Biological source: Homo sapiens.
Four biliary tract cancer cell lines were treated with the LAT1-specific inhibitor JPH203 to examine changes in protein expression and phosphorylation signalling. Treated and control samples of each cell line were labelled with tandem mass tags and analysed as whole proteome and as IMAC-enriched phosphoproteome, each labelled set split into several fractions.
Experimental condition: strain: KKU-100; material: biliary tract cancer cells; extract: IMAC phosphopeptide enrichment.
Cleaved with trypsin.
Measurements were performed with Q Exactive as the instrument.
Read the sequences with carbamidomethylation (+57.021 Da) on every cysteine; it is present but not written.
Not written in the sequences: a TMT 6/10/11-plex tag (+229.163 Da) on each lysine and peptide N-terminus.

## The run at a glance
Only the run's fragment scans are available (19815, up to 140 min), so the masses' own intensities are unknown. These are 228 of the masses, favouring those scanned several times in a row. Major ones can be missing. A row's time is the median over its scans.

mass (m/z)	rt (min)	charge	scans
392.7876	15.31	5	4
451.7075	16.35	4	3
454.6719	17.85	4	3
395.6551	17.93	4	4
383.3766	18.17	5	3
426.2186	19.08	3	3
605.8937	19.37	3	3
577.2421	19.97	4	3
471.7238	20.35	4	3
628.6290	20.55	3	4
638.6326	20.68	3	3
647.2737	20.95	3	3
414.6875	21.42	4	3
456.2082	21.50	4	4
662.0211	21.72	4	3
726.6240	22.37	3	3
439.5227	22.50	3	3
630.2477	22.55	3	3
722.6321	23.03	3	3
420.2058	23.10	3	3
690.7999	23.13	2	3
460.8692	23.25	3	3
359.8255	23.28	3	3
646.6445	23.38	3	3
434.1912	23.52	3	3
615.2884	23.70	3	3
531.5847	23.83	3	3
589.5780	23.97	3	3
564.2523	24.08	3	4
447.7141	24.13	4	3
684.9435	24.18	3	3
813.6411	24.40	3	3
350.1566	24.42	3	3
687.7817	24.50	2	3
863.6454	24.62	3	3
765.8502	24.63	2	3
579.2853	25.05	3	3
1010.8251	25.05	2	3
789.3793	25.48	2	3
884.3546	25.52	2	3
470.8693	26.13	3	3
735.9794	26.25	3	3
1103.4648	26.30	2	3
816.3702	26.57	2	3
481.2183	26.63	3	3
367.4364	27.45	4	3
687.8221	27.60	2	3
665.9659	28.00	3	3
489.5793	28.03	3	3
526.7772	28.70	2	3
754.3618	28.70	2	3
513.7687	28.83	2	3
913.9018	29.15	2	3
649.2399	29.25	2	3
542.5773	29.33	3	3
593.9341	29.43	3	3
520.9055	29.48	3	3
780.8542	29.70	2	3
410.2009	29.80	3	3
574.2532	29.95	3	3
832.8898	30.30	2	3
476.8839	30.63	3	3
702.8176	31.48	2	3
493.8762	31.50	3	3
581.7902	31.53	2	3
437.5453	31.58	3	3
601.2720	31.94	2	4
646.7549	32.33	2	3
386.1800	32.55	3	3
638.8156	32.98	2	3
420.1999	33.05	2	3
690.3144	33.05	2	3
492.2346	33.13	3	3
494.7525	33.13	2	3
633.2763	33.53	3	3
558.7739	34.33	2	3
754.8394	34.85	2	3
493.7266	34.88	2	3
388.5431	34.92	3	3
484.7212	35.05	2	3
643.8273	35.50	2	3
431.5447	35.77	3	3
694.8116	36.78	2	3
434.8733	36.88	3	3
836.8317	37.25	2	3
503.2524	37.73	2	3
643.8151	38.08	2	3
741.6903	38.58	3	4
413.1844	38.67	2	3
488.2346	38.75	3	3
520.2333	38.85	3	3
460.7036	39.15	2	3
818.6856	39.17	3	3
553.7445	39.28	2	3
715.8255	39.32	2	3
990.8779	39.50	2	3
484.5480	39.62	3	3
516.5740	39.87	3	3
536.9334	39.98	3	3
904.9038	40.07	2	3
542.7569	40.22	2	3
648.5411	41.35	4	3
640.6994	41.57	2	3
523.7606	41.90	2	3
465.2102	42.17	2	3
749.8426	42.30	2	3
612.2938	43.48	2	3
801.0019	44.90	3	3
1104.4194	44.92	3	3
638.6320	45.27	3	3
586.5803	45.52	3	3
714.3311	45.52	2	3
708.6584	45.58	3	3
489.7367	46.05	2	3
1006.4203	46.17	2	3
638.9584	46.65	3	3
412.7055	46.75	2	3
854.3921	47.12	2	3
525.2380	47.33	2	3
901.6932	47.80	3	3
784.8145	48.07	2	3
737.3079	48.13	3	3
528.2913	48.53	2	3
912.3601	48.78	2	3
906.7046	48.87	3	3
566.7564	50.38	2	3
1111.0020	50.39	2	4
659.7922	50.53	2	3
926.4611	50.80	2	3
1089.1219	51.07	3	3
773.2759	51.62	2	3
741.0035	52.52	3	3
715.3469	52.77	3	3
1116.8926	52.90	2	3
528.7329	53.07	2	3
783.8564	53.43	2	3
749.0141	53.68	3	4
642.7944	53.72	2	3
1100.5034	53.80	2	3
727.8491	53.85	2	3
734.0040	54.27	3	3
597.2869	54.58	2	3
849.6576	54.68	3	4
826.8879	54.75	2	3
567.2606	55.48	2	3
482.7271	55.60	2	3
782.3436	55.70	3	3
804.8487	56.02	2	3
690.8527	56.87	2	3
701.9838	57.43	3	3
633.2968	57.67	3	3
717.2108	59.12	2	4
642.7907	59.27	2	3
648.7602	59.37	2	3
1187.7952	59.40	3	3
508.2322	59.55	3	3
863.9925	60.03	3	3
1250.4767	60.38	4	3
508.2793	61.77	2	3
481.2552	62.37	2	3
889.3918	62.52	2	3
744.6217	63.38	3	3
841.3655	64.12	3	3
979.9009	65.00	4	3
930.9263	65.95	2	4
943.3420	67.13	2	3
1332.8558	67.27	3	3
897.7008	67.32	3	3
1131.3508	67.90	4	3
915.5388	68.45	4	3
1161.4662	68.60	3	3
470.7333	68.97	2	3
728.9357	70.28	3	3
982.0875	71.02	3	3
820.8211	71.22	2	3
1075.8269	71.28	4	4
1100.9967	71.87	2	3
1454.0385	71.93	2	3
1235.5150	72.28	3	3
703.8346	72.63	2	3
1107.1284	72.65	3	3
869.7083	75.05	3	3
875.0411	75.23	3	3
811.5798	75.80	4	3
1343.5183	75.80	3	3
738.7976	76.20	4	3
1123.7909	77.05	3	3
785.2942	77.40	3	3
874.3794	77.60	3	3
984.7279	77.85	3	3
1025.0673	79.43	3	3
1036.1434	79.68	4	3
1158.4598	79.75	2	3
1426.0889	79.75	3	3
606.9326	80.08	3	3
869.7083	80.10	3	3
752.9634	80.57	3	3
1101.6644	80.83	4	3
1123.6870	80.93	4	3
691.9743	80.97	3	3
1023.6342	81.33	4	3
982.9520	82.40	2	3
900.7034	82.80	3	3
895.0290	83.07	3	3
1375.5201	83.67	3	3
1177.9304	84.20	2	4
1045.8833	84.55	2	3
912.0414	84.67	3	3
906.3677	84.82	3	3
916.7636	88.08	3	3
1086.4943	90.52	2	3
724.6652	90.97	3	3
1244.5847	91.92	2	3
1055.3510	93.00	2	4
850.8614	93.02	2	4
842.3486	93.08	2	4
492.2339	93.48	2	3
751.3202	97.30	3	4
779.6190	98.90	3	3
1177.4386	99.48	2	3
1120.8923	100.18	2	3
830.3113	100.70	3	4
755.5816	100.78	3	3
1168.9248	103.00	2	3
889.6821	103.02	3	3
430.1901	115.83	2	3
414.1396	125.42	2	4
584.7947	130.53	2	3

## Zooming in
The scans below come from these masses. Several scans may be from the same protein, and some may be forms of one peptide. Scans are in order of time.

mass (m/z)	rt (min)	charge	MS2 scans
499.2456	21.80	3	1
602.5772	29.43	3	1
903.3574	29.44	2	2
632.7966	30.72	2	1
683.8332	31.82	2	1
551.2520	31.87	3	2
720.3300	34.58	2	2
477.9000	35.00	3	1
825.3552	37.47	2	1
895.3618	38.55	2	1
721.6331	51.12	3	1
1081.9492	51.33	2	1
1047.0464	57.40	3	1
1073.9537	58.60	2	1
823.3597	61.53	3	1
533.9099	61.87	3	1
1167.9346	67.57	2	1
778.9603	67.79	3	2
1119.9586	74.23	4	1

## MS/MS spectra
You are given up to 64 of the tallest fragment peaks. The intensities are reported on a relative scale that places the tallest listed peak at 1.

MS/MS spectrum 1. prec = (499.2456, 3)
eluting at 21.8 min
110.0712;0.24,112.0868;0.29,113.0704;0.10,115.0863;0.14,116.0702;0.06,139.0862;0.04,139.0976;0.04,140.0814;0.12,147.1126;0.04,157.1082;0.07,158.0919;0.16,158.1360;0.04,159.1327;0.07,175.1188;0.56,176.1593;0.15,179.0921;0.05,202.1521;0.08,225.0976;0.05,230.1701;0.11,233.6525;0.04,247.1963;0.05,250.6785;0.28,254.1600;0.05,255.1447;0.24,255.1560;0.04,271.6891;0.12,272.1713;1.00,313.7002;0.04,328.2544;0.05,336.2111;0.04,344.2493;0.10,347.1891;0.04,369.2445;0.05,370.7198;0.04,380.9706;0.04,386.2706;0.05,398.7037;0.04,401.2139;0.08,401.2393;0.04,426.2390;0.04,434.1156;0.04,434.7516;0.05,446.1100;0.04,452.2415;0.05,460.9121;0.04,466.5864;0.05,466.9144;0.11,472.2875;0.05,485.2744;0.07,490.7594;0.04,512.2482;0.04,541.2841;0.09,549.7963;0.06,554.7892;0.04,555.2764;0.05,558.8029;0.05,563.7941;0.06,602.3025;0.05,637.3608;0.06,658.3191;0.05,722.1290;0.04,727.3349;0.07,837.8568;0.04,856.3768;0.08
Proposed peptide: RRES(+79.97)QEEPR
Reliability: confident, 99%
Marked peaks: y_2 272.1713; y_1 175.1188; Imm-R-NH3 112.0868; y_2-NH3 255.1447; y_1-NH3 158.0919; b_2^2 271.6891; cleaved tag 230.1701; y_3 401.2139; y_7-H3PO4 856.3768; y_1-H2O 157.1082; y_6-H3PO4 727.3349; b_7-H3PO4^2 563.7941; y_2-H2O 254.1600; b_1 386.2706; y_5 658.3191; precursor-H3PO4^3 466.5864; b_5-H3PO4^2 434.7516; y_4-H2O 512.2482; b_4-H3PO4^2 370.7198; b_3^2 336.2111

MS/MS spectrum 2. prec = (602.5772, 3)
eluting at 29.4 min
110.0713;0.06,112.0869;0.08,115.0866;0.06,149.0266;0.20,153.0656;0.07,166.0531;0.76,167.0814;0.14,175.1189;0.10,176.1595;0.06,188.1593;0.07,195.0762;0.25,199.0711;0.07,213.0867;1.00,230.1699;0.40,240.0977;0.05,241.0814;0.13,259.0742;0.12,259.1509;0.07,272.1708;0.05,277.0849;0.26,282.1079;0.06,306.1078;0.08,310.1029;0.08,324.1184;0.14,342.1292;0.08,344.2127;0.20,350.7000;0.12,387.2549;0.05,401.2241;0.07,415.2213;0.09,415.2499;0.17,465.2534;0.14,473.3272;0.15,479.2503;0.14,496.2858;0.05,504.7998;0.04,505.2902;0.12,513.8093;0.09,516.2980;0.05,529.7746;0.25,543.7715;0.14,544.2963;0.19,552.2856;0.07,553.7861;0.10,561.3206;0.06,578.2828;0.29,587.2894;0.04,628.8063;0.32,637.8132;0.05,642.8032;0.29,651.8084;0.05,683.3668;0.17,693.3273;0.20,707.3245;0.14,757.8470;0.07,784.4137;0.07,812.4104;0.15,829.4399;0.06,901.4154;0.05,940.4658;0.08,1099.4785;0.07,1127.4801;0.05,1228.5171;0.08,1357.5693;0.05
Proposed peptide: NAEREQES(+79.97)EEEM(+15.99)
Reliability: confident, 99%
Marked peaks: y_1 166.0531; cleaved tag 230.1699; b_9-H3PO4^2 642.8032; b_8-H3PO4^2 578.2828; y_2-H2O 277.0849; b_1 344.2127; b_3 544.2963; b_4-NH3 683.3668; b_2 415.2499; b_5-NH3 812.4104; b_10-H3PO4^2 707.3245; b_7^2 543.7715; b_6^2 479.2503; b_4^2 350.7000; b_5^2 415.2213; b_6-NH3 940.4658; Imm-R-NH3 112.0869; b_5 829.4399; a_2 387.2549; a_3 516.2980

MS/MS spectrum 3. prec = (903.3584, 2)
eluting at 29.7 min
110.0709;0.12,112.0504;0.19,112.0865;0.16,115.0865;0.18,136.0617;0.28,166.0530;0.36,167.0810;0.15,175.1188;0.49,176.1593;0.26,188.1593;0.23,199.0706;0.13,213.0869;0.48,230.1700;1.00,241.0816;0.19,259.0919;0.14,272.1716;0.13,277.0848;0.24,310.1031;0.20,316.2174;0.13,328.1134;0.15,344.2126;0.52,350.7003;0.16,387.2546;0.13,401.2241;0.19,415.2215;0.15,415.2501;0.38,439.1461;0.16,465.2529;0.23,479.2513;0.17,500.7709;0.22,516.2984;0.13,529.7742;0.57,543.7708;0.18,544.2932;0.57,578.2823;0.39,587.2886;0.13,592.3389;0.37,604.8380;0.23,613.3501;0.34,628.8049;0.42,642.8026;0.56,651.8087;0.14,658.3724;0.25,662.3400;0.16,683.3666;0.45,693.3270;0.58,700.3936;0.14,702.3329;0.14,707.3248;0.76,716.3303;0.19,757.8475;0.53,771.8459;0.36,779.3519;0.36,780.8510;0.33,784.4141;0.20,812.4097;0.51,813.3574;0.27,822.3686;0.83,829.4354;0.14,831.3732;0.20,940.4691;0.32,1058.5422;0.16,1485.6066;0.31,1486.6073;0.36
The same neutral mass as scan 2, at another charge and at about the same time. Shared peaks include scan 2's b_1, b_2, b_3, b_5, b_6^2, b_7^2 and y_1.
Proposed peptide: NAEREQES(+79.97)EEEM(+15.99)
Reliability: confident, 99%
Marked peaks: cleaved tag 230.1700; b_10-H3PO4^2 707.3248; b_3 544.2932; b_9-H3PO4^2 642.8026; b_1 344.2126; b_5-NH3 812.4097; b_4-NH3 683.3666; b_8-H3PO4^2 578.2823; b_2 415.2501; b_11-H3PO4^2 771.8459; y_1 166.0530; b_6-NH3 940.4691; y_2-H2O 277.0848; b_7^2 543.7708; b_6^2 479.2513; Imm-R-NH3 112.0865; b_4 700.3936; b_5 829.4354; a_1 316.2174; a_3 516.2984; a_2 387.2546

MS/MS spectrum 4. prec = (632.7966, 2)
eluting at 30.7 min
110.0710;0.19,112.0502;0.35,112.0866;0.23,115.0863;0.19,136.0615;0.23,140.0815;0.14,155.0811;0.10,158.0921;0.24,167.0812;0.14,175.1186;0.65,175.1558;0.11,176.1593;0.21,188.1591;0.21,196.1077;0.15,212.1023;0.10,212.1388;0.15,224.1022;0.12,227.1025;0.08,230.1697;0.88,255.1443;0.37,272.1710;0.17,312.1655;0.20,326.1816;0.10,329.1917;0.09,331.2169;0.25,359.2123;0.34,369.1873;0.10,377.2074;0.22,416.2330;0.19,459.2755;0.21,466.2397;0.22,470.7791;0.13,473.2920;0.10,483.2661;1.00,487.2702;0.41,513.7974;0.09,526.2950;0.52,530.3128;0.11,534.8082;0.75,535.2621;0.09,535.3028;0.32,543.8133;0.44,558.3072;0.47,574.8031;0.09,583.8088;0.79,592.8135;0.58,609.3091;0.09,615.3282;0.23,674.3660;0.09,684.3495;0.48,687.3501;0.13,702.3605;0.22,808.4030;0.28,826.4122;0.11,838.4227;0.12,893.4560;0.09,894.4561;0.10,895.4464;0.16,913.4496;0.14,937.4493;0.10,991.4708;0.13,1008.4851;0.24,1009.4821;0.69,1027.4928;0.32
Proposed peptide: EGAAGS(+79.97)PGGPR
Reliability: confident, 99%
Marked peaks: y_5 483.2661; cleaved tag 230.1697; precursor-H3PO4^2 583.8088; y_1 175.1186; b_6-H3PO4 684.3495; b_4 558.3072; b_3 487.2702; y_2-NH3 255.1443; b_1 359.2123; y_10-H3PO4 808.4030; a_1 331.2169; y_1-NH3 158.0921; Imm-R-NH3 112.0866; b_5 615.3282; y_5-NH3 466.2397; a_3 459.2755; y_3-NH3 312.1655; b_2 416.2330; y_2 272.1710; b_9-H3PO4 895.4464; b_8-H3PO4 838.4227; a_4 530.3128; int. PG 155.0811; int. PGG 212.1023; y_4-NH3 369.1873; y_3 329.1917; y_7-H3PO4 609.3091

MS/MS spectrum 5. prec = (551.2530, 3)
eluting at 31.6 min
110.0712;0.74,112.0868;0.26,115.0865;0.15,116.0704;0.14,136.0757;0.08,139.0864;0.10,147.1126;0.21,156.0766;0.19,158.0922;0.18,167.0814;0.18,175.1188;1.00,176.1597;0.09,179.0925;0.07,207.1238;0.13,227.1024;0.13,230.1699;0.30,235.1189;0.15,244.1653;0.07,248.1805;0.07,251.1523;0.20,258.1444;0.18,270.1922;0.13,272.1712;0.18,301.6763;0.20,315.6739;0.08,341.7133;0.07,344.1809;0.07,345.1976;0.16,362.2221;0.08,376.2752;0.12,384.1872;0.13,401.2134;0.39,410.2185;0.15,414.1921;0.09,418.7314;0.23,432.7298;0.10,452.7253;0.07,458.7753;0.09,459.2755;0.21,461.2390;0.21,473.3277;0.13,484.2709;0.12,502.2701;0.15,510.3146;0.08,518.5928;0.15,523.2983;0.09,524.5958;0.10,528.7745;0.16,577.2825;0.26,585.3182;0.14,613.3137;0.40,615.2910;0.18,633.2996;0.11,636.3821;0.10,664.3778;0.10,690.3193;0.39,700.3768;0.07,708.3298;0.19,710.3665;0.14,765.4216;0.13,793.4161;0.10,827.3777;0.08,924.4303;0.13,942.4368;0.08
Proposed peptide: DREPHGYS(+79.97)PER
Reliability: confident, 99%
Marked peaks: y_1 175.1188; Imm-H 110.0712; b_3-NH3 613.3137; y_3 401.2134; y_6-H3PO4 690.3193; cleaved tag 230.1699; Imm-R-NH3 112.0868; b_8-H3PO4^2 577.2825; b_6^2 461.2390; b_2^2 251.1523; y_1-NH3 158.0922; b_1 345.1976; int. PH 235.1189; precursor-H3PO4^3 518.5928; b_4-NH3 710.3665; y_8-H3PO4 924.4303; int. EP 227.1024; y_3-NH3 384.1872; int. PH-CO 207.1238; b_2-NH3 484.2709; y_5-H3PO4 633.2996; b_5^2 432.7298; y_7-H3PO4^2 414.1921; Imm-Y 136.0757; b_3^2 315.6739; y_7-H3PO4 827.3777; b_6-NH3^2 452.7253

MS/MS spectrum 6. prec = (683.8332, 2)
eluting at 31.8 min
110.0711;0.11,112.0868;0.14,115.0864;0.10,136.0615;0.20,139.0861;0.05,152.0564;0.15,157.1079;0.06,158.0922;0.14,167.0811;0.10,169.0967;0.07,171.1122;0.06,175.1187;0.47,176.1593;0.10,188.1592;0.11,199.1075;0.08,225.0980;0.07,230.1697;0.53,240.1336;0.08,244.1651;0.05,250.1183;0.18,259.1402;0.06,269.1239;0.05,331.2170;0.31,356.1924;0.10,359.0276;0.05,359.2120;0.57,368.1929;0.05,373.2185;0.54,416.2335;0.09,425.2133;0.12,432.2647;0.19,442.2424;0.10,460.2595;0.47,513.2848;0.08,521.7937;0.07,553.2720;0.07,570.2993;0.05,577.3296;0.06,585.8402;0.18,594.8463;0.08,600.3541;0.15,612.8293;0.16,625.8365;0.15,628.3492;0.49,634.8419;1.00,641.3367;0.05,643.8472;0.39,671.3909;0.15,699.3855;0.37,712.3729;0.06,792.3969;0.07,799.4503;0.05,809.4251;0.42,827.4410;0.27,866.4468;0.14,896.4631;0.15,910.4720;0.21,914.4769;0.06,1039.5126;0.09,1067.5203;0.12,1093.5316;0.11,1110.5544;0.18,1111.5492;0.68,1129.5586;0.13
Proposed peptide: ETPAAQS(+79.97)PTR
Reliability: confident, 99%
Marked peaks: precursor-H3PO4^2 634.8419; b_1 359.2120; y_3 373.2185; cleaved tag 230.1697; b_4 628.3492; y_1 175.1187; b_2 460.2595; b_5 699.3855; a_1 331.2170; b_6 827.4410; y_9-H3PO4 910.4720; a_2 432.2647; b_7-H3PO4 896.4631; a_5 671.3909; a_4 600.3541; y_1-NH3 158.0922; Imm-R-NH3 112.0868; y_3-NH3 356.1924; int. TP 199.1075; int. PAA 240.1336; int. PA 169.0967; y_2-NH3 259.1402; y_7-H3PO4 712.3729; int. TP-CO 171.1122; y_1-H2O 157.1079; int. PAAQ 368.1929; a_6 799.4503; y_5-H3PO4 570.2993; y_6-H3PO4 641.3367

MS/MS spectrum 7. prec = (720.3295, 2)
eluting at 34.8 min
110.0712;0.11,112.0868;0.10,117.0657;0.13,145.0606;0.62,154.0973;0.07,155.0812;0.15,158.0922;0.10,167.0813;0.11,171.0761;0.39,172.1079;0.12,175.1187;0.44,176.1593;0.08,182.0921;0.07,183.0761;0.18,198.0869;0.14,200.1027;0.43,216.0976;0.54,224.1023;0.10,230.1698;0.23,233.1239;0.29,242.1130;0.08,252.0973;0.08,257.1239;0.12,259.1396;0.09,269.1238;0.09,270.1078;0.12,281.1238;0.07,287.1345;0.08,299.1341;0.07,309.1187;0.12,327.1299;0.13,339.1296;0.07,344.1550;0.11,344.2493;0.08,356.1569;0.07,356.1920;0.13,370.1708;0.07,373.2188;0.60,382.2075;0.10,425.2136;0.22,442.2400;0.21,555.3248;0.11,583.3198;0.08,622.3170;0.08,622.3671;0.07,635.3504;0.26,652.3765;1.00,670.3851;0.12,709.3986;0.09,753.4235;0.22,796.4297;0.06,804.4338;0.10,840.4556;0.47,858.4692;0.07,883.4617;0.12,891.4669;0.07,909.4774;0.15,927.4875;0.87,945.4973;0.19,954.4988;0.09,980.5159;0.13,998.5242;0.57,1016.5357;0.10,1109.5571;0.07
Proposed peptide: no confident match

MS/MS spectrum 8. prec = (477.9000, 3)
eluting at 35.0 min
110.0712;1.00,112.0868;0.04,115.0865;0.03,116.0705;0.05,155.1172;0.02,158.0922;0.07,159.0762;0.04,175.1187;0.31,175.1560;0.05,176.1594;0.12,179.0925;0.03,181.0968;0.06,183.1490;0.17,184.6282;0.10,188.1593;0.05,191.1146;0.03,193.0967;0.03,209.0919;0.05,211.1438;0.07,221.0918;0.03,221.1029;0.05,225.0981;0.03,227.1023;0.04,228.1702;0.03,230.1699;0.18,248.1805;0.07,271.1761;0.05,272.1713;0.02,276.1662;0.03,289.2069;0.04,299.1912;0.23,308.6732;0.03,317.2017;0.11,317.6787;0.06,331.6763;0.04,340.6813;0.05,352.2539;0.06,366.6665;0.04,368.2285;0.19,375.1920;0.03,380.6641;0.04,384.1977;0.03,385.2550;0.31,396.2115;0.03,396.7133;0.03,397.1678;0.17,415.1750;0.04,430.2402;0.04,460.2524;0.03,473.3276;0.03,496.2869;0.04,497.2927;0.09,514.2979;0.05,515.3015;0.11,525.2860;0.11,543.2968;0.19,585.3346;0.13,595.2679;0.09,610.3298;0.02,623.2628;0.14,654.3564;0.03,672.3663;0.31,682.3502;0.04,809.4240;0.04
Proposed peptide: S(+79.97)PEHSAEPIR
Reliability: confident, 99%
Marked peaks: Imm-H 110.0712; y_3 385.2550; y_1 175.1187; y_6 672.3663; y_3-NH3 368.2285; cleaved tag 230.1699; b_1 397.1678; int. PI-CO 183.1490; b_3 623.2628; y_5 585.3346; b_3-H3PO4 525.2860; a_3 595.2679; int. PI 211.1438; y_1-NH3 158.0922; y_4 514.2979; y_2-NH3 271.1761; int. PE-H2O 209.0919; int. PE 227.1023; y_4-H2O 496.2869; int. SA 159.0762; Imm-R-NH3 112.0868; b_5-H2O^2 415.1750; b_4-H3PO4^2 331.6763; b_4^2 380.6641; y_7 809.4240; b_5-H3PO4^2 375.1920; int. HS 225.0981; y_6-H2O 654.3564; y_7-H2O^2 396.2115

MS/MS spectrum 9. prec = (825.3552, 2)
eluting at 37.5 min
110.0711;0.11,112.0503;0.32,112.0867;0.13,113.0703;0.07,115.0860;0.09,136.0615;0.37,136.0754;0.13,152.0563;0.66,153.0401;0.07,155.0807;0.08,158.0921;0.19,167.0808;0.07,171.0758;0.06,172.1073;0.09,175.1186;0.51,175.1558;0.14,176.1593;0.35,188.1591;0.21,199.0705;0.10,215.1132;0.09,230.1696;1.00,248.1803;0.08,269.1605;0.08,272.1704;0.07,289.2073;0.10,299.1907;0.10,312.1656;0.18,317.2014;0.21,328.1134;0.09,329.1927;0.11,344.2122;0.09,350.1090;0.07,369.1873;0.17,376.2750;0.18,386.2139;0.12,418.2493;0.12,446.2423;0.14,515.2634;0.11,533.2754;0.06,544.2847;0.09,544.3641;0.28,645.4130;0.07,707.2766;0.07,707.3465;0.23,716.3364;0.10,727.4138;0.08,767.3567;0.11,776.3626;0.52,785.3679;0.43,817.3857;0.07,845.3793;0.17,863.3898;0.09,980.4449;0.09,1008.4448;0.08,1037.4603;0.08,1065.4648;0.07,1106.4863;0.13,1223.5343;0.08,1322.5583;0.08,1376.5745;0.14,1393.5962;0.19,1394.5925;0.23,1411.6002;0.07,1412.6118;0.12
Proposed peptide: SES(+79.97)GGSEYGTGPGR
Reliability: fairly confident, 90%
Close rivals: SESGGS(+79.97)EYGTGPGR (doubtful, 10%)
Marked peaks, assuming the first: cleaved tag 230.1696; precursor-H3PO4^2 776.3626; y_1 175.1186; y_7 707.3465; b_1 317.2014; y_1-NH3 158.0921; y_3-NH3 312.1656; b_7-H3PO4 845.3793; y_4-NH3 369.1873; b_2 446.2423; Imm-Y 136.0754; Imm-R-NH3 112.0867; y_12-H3PO4 1106.4863; a_2 418.2493; y_4 386.2139; b_3-H3PO4 515.2634; y_3 329.1927; a_1 289.2073; b_6-H3PO4 716.3364; y_6 544.2847; y_10 980.4449; y_2-NH3 215.1132; b_8-H3PO4 1008.4448; y_11 1037.4603; b_11-H3PO4 1223.5343; b_9-H3PO4 1065.4648

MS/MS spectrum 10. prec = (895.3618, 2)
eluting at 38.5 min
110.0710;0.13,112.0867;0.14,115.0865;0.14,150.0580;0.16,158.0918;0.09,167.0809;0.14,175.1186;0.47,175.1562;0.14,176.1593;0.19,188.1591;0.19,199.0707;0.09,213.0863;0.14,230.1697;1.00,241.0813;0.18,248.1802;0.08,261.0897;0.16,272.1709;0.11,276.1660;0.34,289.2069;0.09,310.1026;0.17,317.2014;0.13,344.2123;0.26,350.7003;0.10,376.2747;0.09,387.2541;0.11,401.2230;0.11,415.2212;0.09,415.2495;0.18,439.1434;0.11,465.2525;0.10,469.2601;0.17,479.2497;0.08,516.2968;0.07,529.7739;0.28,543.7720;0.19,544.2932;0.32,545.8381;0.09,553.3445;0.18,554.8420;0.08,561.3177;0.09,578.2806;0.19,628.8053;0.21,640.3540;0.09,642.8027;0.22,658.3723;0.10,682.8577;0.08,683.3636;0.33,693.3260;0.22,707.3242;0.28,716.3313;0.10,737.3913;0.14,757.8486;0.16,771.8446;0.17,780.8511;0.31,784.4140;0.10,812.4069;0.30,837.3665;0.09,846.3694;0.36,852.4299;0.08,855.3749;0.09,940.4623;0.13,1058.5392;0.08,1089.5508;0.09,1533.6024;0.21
Compared with scan 3, the neutral mass is about 15.99 Da lighter. Recurring here: that scan's b_1, b_2, b_3, b_6^2 and b_7^2. Moved by the same mass: that scan's y_1 to 150.0580.
Proposed peptide: NAEREQES(+79.97)EEEM
Reliability: confident, 99%
Marked peaks: cleaved tag 230.1697; precursor-H3PO4^2 846.3694; b_4-NH3 683.3636; b_3 544.2932; b_5-NH3 812.4069; b_10-H3PO4^2 707.3242; b_1 344.2123; b_9-H3PO4^2 642.8027; b_8-H3PO4^2 578.2806; b_7^2 543.7720; b_2 415.2495; b_11-H3PO4^2 771.8446; y_2-H2O 261.0897; y_1 150.0580; Imm-R-NH3 112.0867; b_6-NH3 940.4623; a_2 387.2541; b_6^2 479.2497; a_3 516.2968

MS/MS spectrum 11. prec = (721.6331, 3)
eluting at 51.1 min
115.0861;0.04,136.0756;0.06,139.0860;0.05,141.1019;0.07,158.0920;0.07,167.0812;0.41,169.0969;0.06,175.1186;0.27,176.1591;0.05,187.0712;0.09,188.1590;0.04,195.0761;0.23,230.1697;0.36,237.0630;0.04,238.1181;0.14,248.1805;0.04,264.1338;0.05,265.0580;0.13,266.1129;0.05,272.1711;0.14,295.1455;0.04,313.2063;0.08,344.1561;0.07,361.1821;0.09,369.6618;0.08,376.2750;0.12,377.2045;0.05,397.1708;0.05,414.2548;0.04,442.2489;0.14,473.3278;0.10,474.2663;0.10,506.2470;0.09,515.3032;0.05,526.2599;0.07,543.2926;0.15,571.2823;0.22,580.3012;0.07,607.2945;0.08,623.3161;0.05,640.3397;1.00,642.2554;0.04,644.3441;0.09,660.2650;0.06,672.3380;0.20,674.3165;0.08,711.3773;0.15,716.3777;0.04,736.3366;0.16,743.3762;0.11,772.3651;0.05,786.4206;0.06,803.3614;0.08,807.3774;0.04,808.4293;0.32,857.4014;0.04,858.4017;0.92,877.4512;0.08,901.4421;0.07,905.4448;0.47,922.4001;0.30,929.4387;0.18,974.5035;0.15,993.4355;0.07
Proposed peptide: M(+15.99)ETEADAPS(+79.97)PAPS(+79.97)LGER
Reliability: confident, 99%
Marked peaks: y_6-H3PO4 640.3397; b_6-CH4SO 858.4017; cleaved tag 230.1697; y_8-H3PO4 808.4293; b_6 922.4001; y_1 175.1186; b_4-CH4SO 672.3380; b_7-CH4SO 929.4387; b_4 736.3366; y_5-H3PO4 543.2926; y_7-H3PO4 711.3773; b_2-CH4SO 442.2489; b_5-CH4SO 743.3762; y_4 474.2663; y_3 361.1821; b_2 506.2470; b_3 607.2945; y_6^2 369.6618; y_1-NH3 158.0920; b_7 993.4355; y_3-NH3 344.1561; b_1 377.2045; b_5 807.3774

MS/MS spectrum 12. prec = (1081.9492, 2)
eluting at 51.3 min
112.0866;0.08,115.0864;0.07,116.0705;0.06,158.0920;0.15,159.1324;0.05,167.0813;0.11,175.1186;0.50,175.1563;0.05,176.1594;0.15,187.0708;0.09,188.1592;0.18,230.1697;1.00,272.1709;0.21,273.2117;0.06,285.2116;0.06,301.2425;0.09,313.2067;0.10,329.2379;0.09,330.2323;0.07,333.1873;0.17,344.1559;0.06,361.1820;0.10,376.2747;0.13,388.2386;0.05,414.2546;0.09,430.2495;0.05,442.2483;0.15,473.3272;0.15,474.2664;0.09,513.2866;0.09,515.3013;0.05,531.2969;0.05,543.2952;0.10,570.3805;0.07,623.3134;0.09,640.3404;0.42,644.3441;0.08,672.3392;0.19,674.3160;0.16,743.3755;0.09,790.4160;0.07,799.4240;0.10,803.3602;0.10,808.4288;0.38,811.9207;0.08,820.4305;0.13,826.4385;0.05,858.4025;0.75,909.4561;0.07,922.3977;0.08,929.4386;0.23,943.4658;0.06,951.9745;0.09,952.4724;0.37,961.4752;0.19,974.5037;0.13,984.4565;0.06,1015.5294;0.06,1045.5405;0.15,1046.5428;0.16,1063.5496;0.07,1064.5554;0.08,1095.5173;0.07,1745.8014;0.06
The same neutral mass as scan 11, in a different charge state and at about the same time. Shared peaks include that scan's b_6, y_1, y_3 and y_4.
Proposed peptide: M(+15.99)ETEADAPS(+79.97)PAPS(+79.97)LGER
Reliability: tentative, 50%
Close rivals: M(+15.99)ET(+79.97)EADAPSPAPS(+79.97)LGER (doubtful, 35%)
Marked peaks, assuming the first: cleaved tag 230.1697; b_6-CH4SO 858.4025; y_1 175.1186; y_6-H3PO4 640.3404; y_8-H3PO4 808.4288; b_7-CH4SO 929.4386; b_4-CH4SO 672.3392; b_2-CH4SO 442.2483; y_1-NH3 158.0920; y_5-H3PO4 543.2952; y_3 361.1820; b_5-CH4SO 743.3755; y_4 474.2664; b_6 922.3977; Imm-R-NH3 112.0866; y_3-NH3 344.1559

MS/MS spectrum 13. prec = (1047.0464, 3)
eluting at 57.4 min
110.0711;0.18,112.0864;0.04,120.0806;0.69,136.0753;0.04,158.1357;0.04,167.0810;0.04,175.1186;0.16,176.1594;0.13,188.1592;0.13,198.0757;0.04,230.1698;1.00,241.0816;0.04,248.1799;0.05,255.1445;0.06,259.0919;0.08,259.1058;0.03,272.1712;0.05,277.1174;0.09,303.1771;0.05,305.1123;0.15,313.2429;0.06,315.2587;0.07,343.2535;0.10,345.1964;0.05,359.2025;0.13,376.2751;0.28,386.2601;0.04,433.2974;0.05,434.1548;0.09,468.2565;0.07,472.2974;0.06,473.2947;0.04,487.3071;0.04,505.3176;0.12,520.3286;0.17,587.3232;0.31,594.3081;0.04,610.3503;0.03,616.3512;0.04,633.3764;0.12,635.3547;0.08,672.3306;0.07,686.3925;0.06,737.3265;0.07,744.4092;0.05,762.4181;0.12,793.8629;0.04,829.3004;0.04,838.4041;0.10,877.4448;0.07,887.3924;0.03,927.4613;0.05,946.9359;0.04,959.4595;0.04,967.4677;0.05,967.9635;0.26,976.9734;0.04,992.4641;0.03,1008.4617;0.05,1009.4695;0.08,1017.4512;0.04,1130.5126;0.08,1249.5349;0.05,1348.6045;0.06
Proposed peptide: unassigned

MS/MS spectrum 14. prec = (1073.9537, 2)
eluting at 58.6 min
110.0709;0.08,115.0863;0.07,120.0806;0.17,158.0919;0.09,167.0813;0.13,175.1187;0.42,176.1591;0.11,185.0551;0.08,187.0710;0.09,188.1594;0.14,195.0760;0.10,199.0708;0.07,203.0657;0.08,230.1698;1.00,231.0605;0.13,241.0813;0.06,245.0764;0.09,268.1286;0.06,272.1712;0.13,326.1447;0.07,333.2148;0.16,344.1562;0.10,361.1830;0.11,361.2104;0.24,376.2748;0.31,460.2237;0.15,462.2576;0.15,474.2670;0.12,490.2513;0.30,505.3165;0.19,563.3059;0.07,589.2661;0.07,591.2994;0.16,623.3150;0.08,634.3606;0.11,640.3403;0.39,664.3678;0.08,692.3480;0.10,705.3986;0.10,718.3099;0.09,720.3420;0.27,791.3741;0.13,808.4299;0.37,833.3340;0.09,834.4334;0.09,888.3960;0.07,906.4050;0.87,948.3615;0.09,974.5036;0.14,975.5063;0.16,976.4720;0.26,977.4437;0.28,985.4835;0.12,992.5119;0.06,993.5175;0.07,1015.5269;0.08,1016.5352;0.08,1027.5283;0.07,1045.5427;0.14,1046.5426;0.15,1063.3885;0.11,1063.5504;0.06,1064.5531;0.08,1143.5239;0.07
Against scan 11, the neutral mass is about 15.98 Da lighter. The peaks in common include scan 11's y_1, y_3 and y_4. Shifted by that mass: scan 11's b_1 to 361.2104, b_2 to 490.2513, b_3 to 591.2994, b_4 to 720.3420, b_5 to 791.3741.
Proposed peptide: METEADAPS(+79.97)PAPS(+79.97)LGER
Reliability: confident, 99%
Marked peaks: cleaved tag 230.1698; b_6 906.4050; y_1 175.1187; y_6-H3PO4 640.3403; y_8-H3PO4 808.4299; b_2 490.2513; b_7 977.4437; b_4 720.3420; b_1 361.2104; a_1 333.2148; b_3 591.2994; a_2 462.2576; b_5 791.3741; y_4 474.2670; y_3 361.1830; a_4 692.3480; y_3-NH3 344.1562; int. AD 187.0710; y_1-NH3 158.0919; b_6-H2O 888.3960; b_9-H3PO4 1143.5239; a_3 563.3059

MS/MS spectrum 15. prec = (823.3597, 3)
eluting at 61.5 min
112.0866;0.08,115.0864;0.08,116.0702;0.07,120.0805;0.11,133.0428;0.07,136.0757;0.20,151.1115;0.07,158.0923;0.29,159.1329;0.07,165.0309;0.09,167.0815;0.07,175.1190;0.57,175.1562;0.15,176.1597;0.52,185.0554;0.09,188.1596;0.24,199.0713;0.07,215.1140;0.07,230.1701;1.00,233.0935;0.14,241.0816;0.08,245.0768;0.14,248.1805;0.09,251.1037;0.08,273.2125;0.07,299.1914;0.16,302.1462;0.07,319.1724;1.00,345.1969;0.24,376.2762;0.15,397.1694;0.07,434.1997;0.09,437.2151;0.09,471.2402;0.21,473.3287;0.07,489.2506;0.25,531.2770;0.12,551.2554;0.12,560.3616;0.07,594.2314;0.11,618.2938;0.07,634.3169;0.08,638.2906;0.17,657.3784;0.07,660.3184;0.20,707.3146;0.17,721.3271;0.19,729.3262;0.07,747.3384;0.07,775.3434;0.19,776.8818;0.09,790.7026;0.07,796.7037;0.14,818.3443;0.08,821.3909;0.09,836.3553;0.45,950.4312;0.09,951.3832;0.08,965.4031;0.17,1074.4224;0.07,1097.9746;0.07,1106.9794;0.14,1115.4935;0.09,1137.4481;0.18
Proposed peptide: S(+79.97)GDEEFKGEDELCDSGR
Reliability: confident, 99%
Marked peaks: y_3 319.1724; cleaved tag 230.1701; y_1 175.1190; y_7 836.3553; y_1-NH3 158.0923; b_3-H3PO4 471.2402; y_10 1137.4481; y_6 707.3146; Imm-F 120.0805; y_5 594.2314; y_14^2 950.4312; y_4 434.1997; y_12^2 821.3909; y_8 951.3832; y_7-H2O 818.3443; Imm-R-NH3 112.0866; b_1 397.1694; Imm-C(cam) 133.0428; precursor-H3PO4^3 790.7026; y_3-NH3 302.1462; b_5-H3PO4 729.3262; y_2-NH3 215.1140

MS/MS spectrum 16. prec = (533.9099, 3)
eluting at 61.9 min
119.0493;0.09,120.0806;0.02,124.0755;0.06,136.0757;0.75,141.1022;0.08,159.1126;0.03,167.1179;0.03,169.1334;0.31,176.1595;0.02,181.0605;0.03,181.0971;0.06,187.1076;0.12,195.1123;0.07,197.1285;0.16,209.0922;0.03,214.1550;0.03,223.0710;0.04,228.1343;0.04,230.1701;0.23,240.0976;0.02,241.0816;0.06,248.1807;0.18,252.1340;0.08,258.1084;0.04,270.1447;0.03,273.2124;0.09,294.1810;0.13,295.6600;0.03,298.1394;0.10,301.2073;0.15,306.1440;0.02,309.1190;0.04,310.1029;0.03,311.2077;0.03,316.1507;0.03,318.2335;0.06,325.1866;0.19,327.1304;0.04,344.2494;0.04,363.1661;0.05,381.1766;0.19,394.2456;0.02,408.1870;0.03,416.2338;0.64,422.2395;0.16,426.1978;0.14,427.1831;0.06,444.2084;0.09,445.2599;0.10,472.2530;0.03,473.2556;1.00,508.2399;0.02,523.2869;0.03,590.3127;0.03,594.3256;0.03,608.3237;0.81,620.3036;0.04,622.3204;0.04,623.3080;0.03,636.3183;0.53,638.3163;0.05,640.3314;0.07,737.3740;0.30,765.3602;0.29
Proposed peptide: ADGYEPPVQES(+79.97)V
Reliability: confident, 99%
Marked peaks: b_3 473.2556; a_4 608.3237; Imm-Y 136.0757; b_2 416.2338; b_4 636.3183; int. PV-CO 169.1334; b_5 765.3602; cleaved tag 230.1701; int. PVQ 325.1866; int. PPVQ 422.2395; int. PV 197.1285; b_1 301.2073; int. PPV 294.1810; y_2-H3PO4 187.1076; a_3 445.2599; y_4-H3PO4 444.2084; a_1 273.2124; y_6-H3PO4 640.3314; int. PP 195.1123; int. VQ 228.1343; int. QE 258.1084; int. PP-CO 167.1179; y_3-H3PO4 316.1507; int. QE-H2O 240.0976

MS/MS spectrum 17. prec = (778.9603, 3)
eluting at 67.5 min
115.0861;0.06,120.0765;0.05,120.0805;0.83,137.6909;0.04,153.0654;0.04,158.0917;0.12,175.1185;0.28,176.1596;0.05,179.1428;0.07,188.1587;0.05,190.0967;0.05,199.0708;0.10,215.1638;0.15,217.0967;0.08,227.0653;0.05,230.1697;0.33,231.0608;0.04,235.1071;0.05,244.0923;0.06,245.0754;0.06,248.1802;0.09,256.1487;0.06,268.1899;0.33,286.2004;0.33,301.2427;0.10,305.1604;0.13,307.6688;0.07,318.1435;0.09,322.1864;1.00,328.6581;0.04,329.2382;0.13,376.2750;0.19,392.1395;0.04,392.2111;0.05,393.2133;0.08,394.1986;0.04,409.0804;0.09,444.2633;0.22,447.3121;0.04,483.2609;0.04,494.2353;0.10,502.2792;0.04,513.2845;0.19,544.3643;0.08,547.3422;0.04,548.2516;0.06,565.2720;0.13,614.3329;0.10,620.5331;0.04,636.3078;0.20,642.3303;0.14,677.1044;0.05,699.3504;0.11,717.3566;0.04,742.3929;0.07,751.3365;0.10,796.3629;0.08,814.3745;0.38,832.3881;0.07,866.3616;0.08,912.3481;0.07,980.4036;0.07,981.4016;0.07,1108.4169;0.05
Proposed peptide: VDS(+79.97)EGDFS(+79.97)ENDDAAGDFR
Reliability: confident, 99%
Marked peaks: y_2 322.1864; Imm-F 120.0805; b_6-H3PO4 814.3745; cleaved tag 230.1697; y_1 175.1185; b_2 444.2633; y_6 636.3078; b_3-H3PO4 513.2845; b_4-H3PO4 642.3303; y_5 565.2720; y_2-NH3 305.1604; b_1 329.2382; y_1-NH3 158.0917; b_5-H3PO4 699.3504; y_4 494.2353; a_1 301.2427; y_7 751.3365; y_8 866.3616; b_6 912.3481; y_9+i 981.4016; y_9 980.4036; int. EN 244.0923; int. DD 231.0608

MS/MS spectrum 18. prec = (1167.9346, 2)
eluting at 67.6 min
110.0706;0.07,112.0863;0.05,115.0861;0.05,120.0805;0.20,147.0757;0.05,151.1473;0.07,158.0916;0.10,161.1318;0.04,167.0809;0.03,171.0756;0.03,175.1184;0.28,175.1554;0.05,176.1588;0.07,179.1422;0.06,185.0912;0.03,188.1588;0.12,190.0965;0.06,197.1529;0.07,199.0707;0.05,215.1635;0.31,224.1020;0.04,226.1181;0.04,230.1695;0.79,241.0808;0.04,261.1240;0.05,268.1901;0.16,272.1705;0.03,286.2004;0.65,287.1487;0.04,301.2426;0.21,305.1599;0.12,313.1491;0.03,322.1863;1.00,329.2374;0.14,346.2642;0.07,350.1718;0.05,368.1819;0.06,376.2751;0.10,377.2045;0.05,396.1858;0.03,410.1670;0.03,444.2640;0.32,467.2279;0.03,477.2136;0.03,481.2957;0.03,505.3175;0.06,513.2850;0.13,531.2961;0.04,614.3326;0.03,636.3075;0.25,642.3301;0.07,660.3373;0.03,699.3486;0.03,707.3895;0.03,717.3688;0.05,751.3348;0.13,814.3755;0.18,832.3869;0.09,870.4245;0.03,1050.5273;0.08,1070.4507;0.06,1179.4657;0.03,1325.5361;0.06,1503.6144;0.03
Same neutral mass as scan 17, at another charge and at about the same time. Shared peaks include that scan's b_1, b_2, y_1, y_2, y_6 and y_7.
Proposed peptide: VDS(+79.97)EGDFS(+79.97)ENDDAAGDFR
Reliability: confident, 99%
Marked peaks: y_2 322.1863; cleaved tag 230.1695; b_2 444.2640; y_1 175.1184; y_6 636.3075; a_1 301.2426; Imm-F 120.0805; b_6-H3PO4 814.3755; b_1 329.2374; b_3-H3PO4 513.2850; y_7 751.3348; y_2-NH3 305.1599; y_1-NH3 158.0916; b_4-H3PO4 642.3301; y_12-H3PO4 1325.5361; Imm-R-NH3 112.0863; b_5-H3PO4 699.3486

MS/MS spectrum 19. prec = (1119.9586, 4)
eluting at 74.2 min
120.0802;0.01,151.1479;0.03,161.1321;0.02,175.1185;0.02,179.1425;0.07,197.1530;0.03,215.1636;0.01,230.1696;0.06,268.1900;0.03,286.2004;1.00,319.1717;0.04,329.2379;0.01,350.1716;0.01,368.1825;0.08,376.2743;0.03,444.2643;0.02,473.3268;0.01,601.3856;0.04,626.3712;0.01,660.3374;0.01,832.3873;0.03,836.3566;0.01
Proposed peptide: VDSEGDFS(+79.97)ENDDAAGDFRS(+79.97)GDEEFKGEDELCDSGR isolated at M+2
Reliability: tentative, 55%
Marked peaks: cleaved tag 230.1696; y_3 319.1717; b_6 832.3873; y_1 175.1185; b_2 444.2643; b_4 660.3374; Imm-F 120.0802; y_7 836.3566; b_1 329.2379

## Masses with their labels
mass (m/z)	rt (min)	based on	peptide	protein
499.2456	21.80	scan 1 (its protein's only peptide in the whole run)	RRES(+79.97)QEEPR	EPS8L2 (rests on one peptide)
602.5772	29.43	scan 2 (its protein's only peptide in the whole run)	NAEREQES(+79.97)EEEM(+15.99)	TMEM45A (rests on one peptide)
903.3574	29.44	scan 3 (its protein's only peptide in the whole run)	NAEREQES(+79.97)EEEM(+15.99)	TMEM45A (rests on one peptide)
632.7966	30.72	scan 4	EGAAGS(+79.97)PGGPR	SMTN
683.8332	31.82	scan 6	ETPAAQS(+79.97)PTR	SMTN
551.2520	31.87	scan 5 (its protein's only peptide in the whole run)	DREPHGYS(+79.97)PER	FBRSL1 (rests on one peptide)
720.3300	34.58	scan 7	unknown	-
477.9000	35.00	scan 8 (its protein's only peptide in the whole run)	S(+79.97)PEHSAEPIR	KIDINS220 (rests on one peptide)
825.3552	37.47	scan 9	SES(+79.97)GGSEYGTGPGR (site uncertain)	CHD3
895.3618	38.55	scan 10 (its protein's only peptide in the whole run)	NAEREQES(+79.97)EEEM	TMEM45A (rests on one peptide)
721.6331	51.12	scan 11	M(+15.99)ETEADAPS(+79.97)PAPS(+79.97)LGER	CHD3
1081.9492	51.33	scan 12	M(+15.99)ETEADAPS(+79.97)PAPS(+79.97)LGER (site uncertain)	CHD3
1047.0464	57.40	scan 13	unknown	-
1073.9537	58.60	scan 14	METEADAPS(+79.97)PAPS(+79.97)LGER	CHD3
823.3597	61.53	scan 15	S(+79.97)GDEEFKGEDELCDSGR	AKAP8
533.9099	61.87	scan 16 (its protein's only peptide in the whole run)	ADGYEPPVQES(+79.97)V	RPS3A (rests on one peptide)
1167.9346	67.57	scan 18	VDS(+79.97)EGDFS(+79.97)ENDDAAGDFR	AKAP8
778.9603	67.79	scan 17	VDS(+79.97)EGDFS(+79.97)ENDDAAGDFR	AKAP8
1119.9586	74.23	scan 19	VDSEGDFS(+79.97)ENDDAAGDFRS(+79.97)GDEEFKGEDELCDSGR isolated at M+2 (uncertain)	AKAP8, if the peptide is right

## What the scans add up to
- Scans 4 and 6: 2 peptides of Smoothelin (SMTN, P53814). These scans cover residues 271-280 and 774-784 of its 917 residues.
- Scans 9, 11, 12 and 14: 2 peptides of Chromodomain-helicase-DNA-binding protein 3 (CHD3, Q12873). These scans cover residues 88-101 and 1593-1609 of its 2000 residues.
- Scans 15, 17 and 18: 2 peptides of A-kinase anchor protein 8 (AKAP8, O43823). These scans cover residues 321-355 of its 692 residues. Scan 19 may belong here too.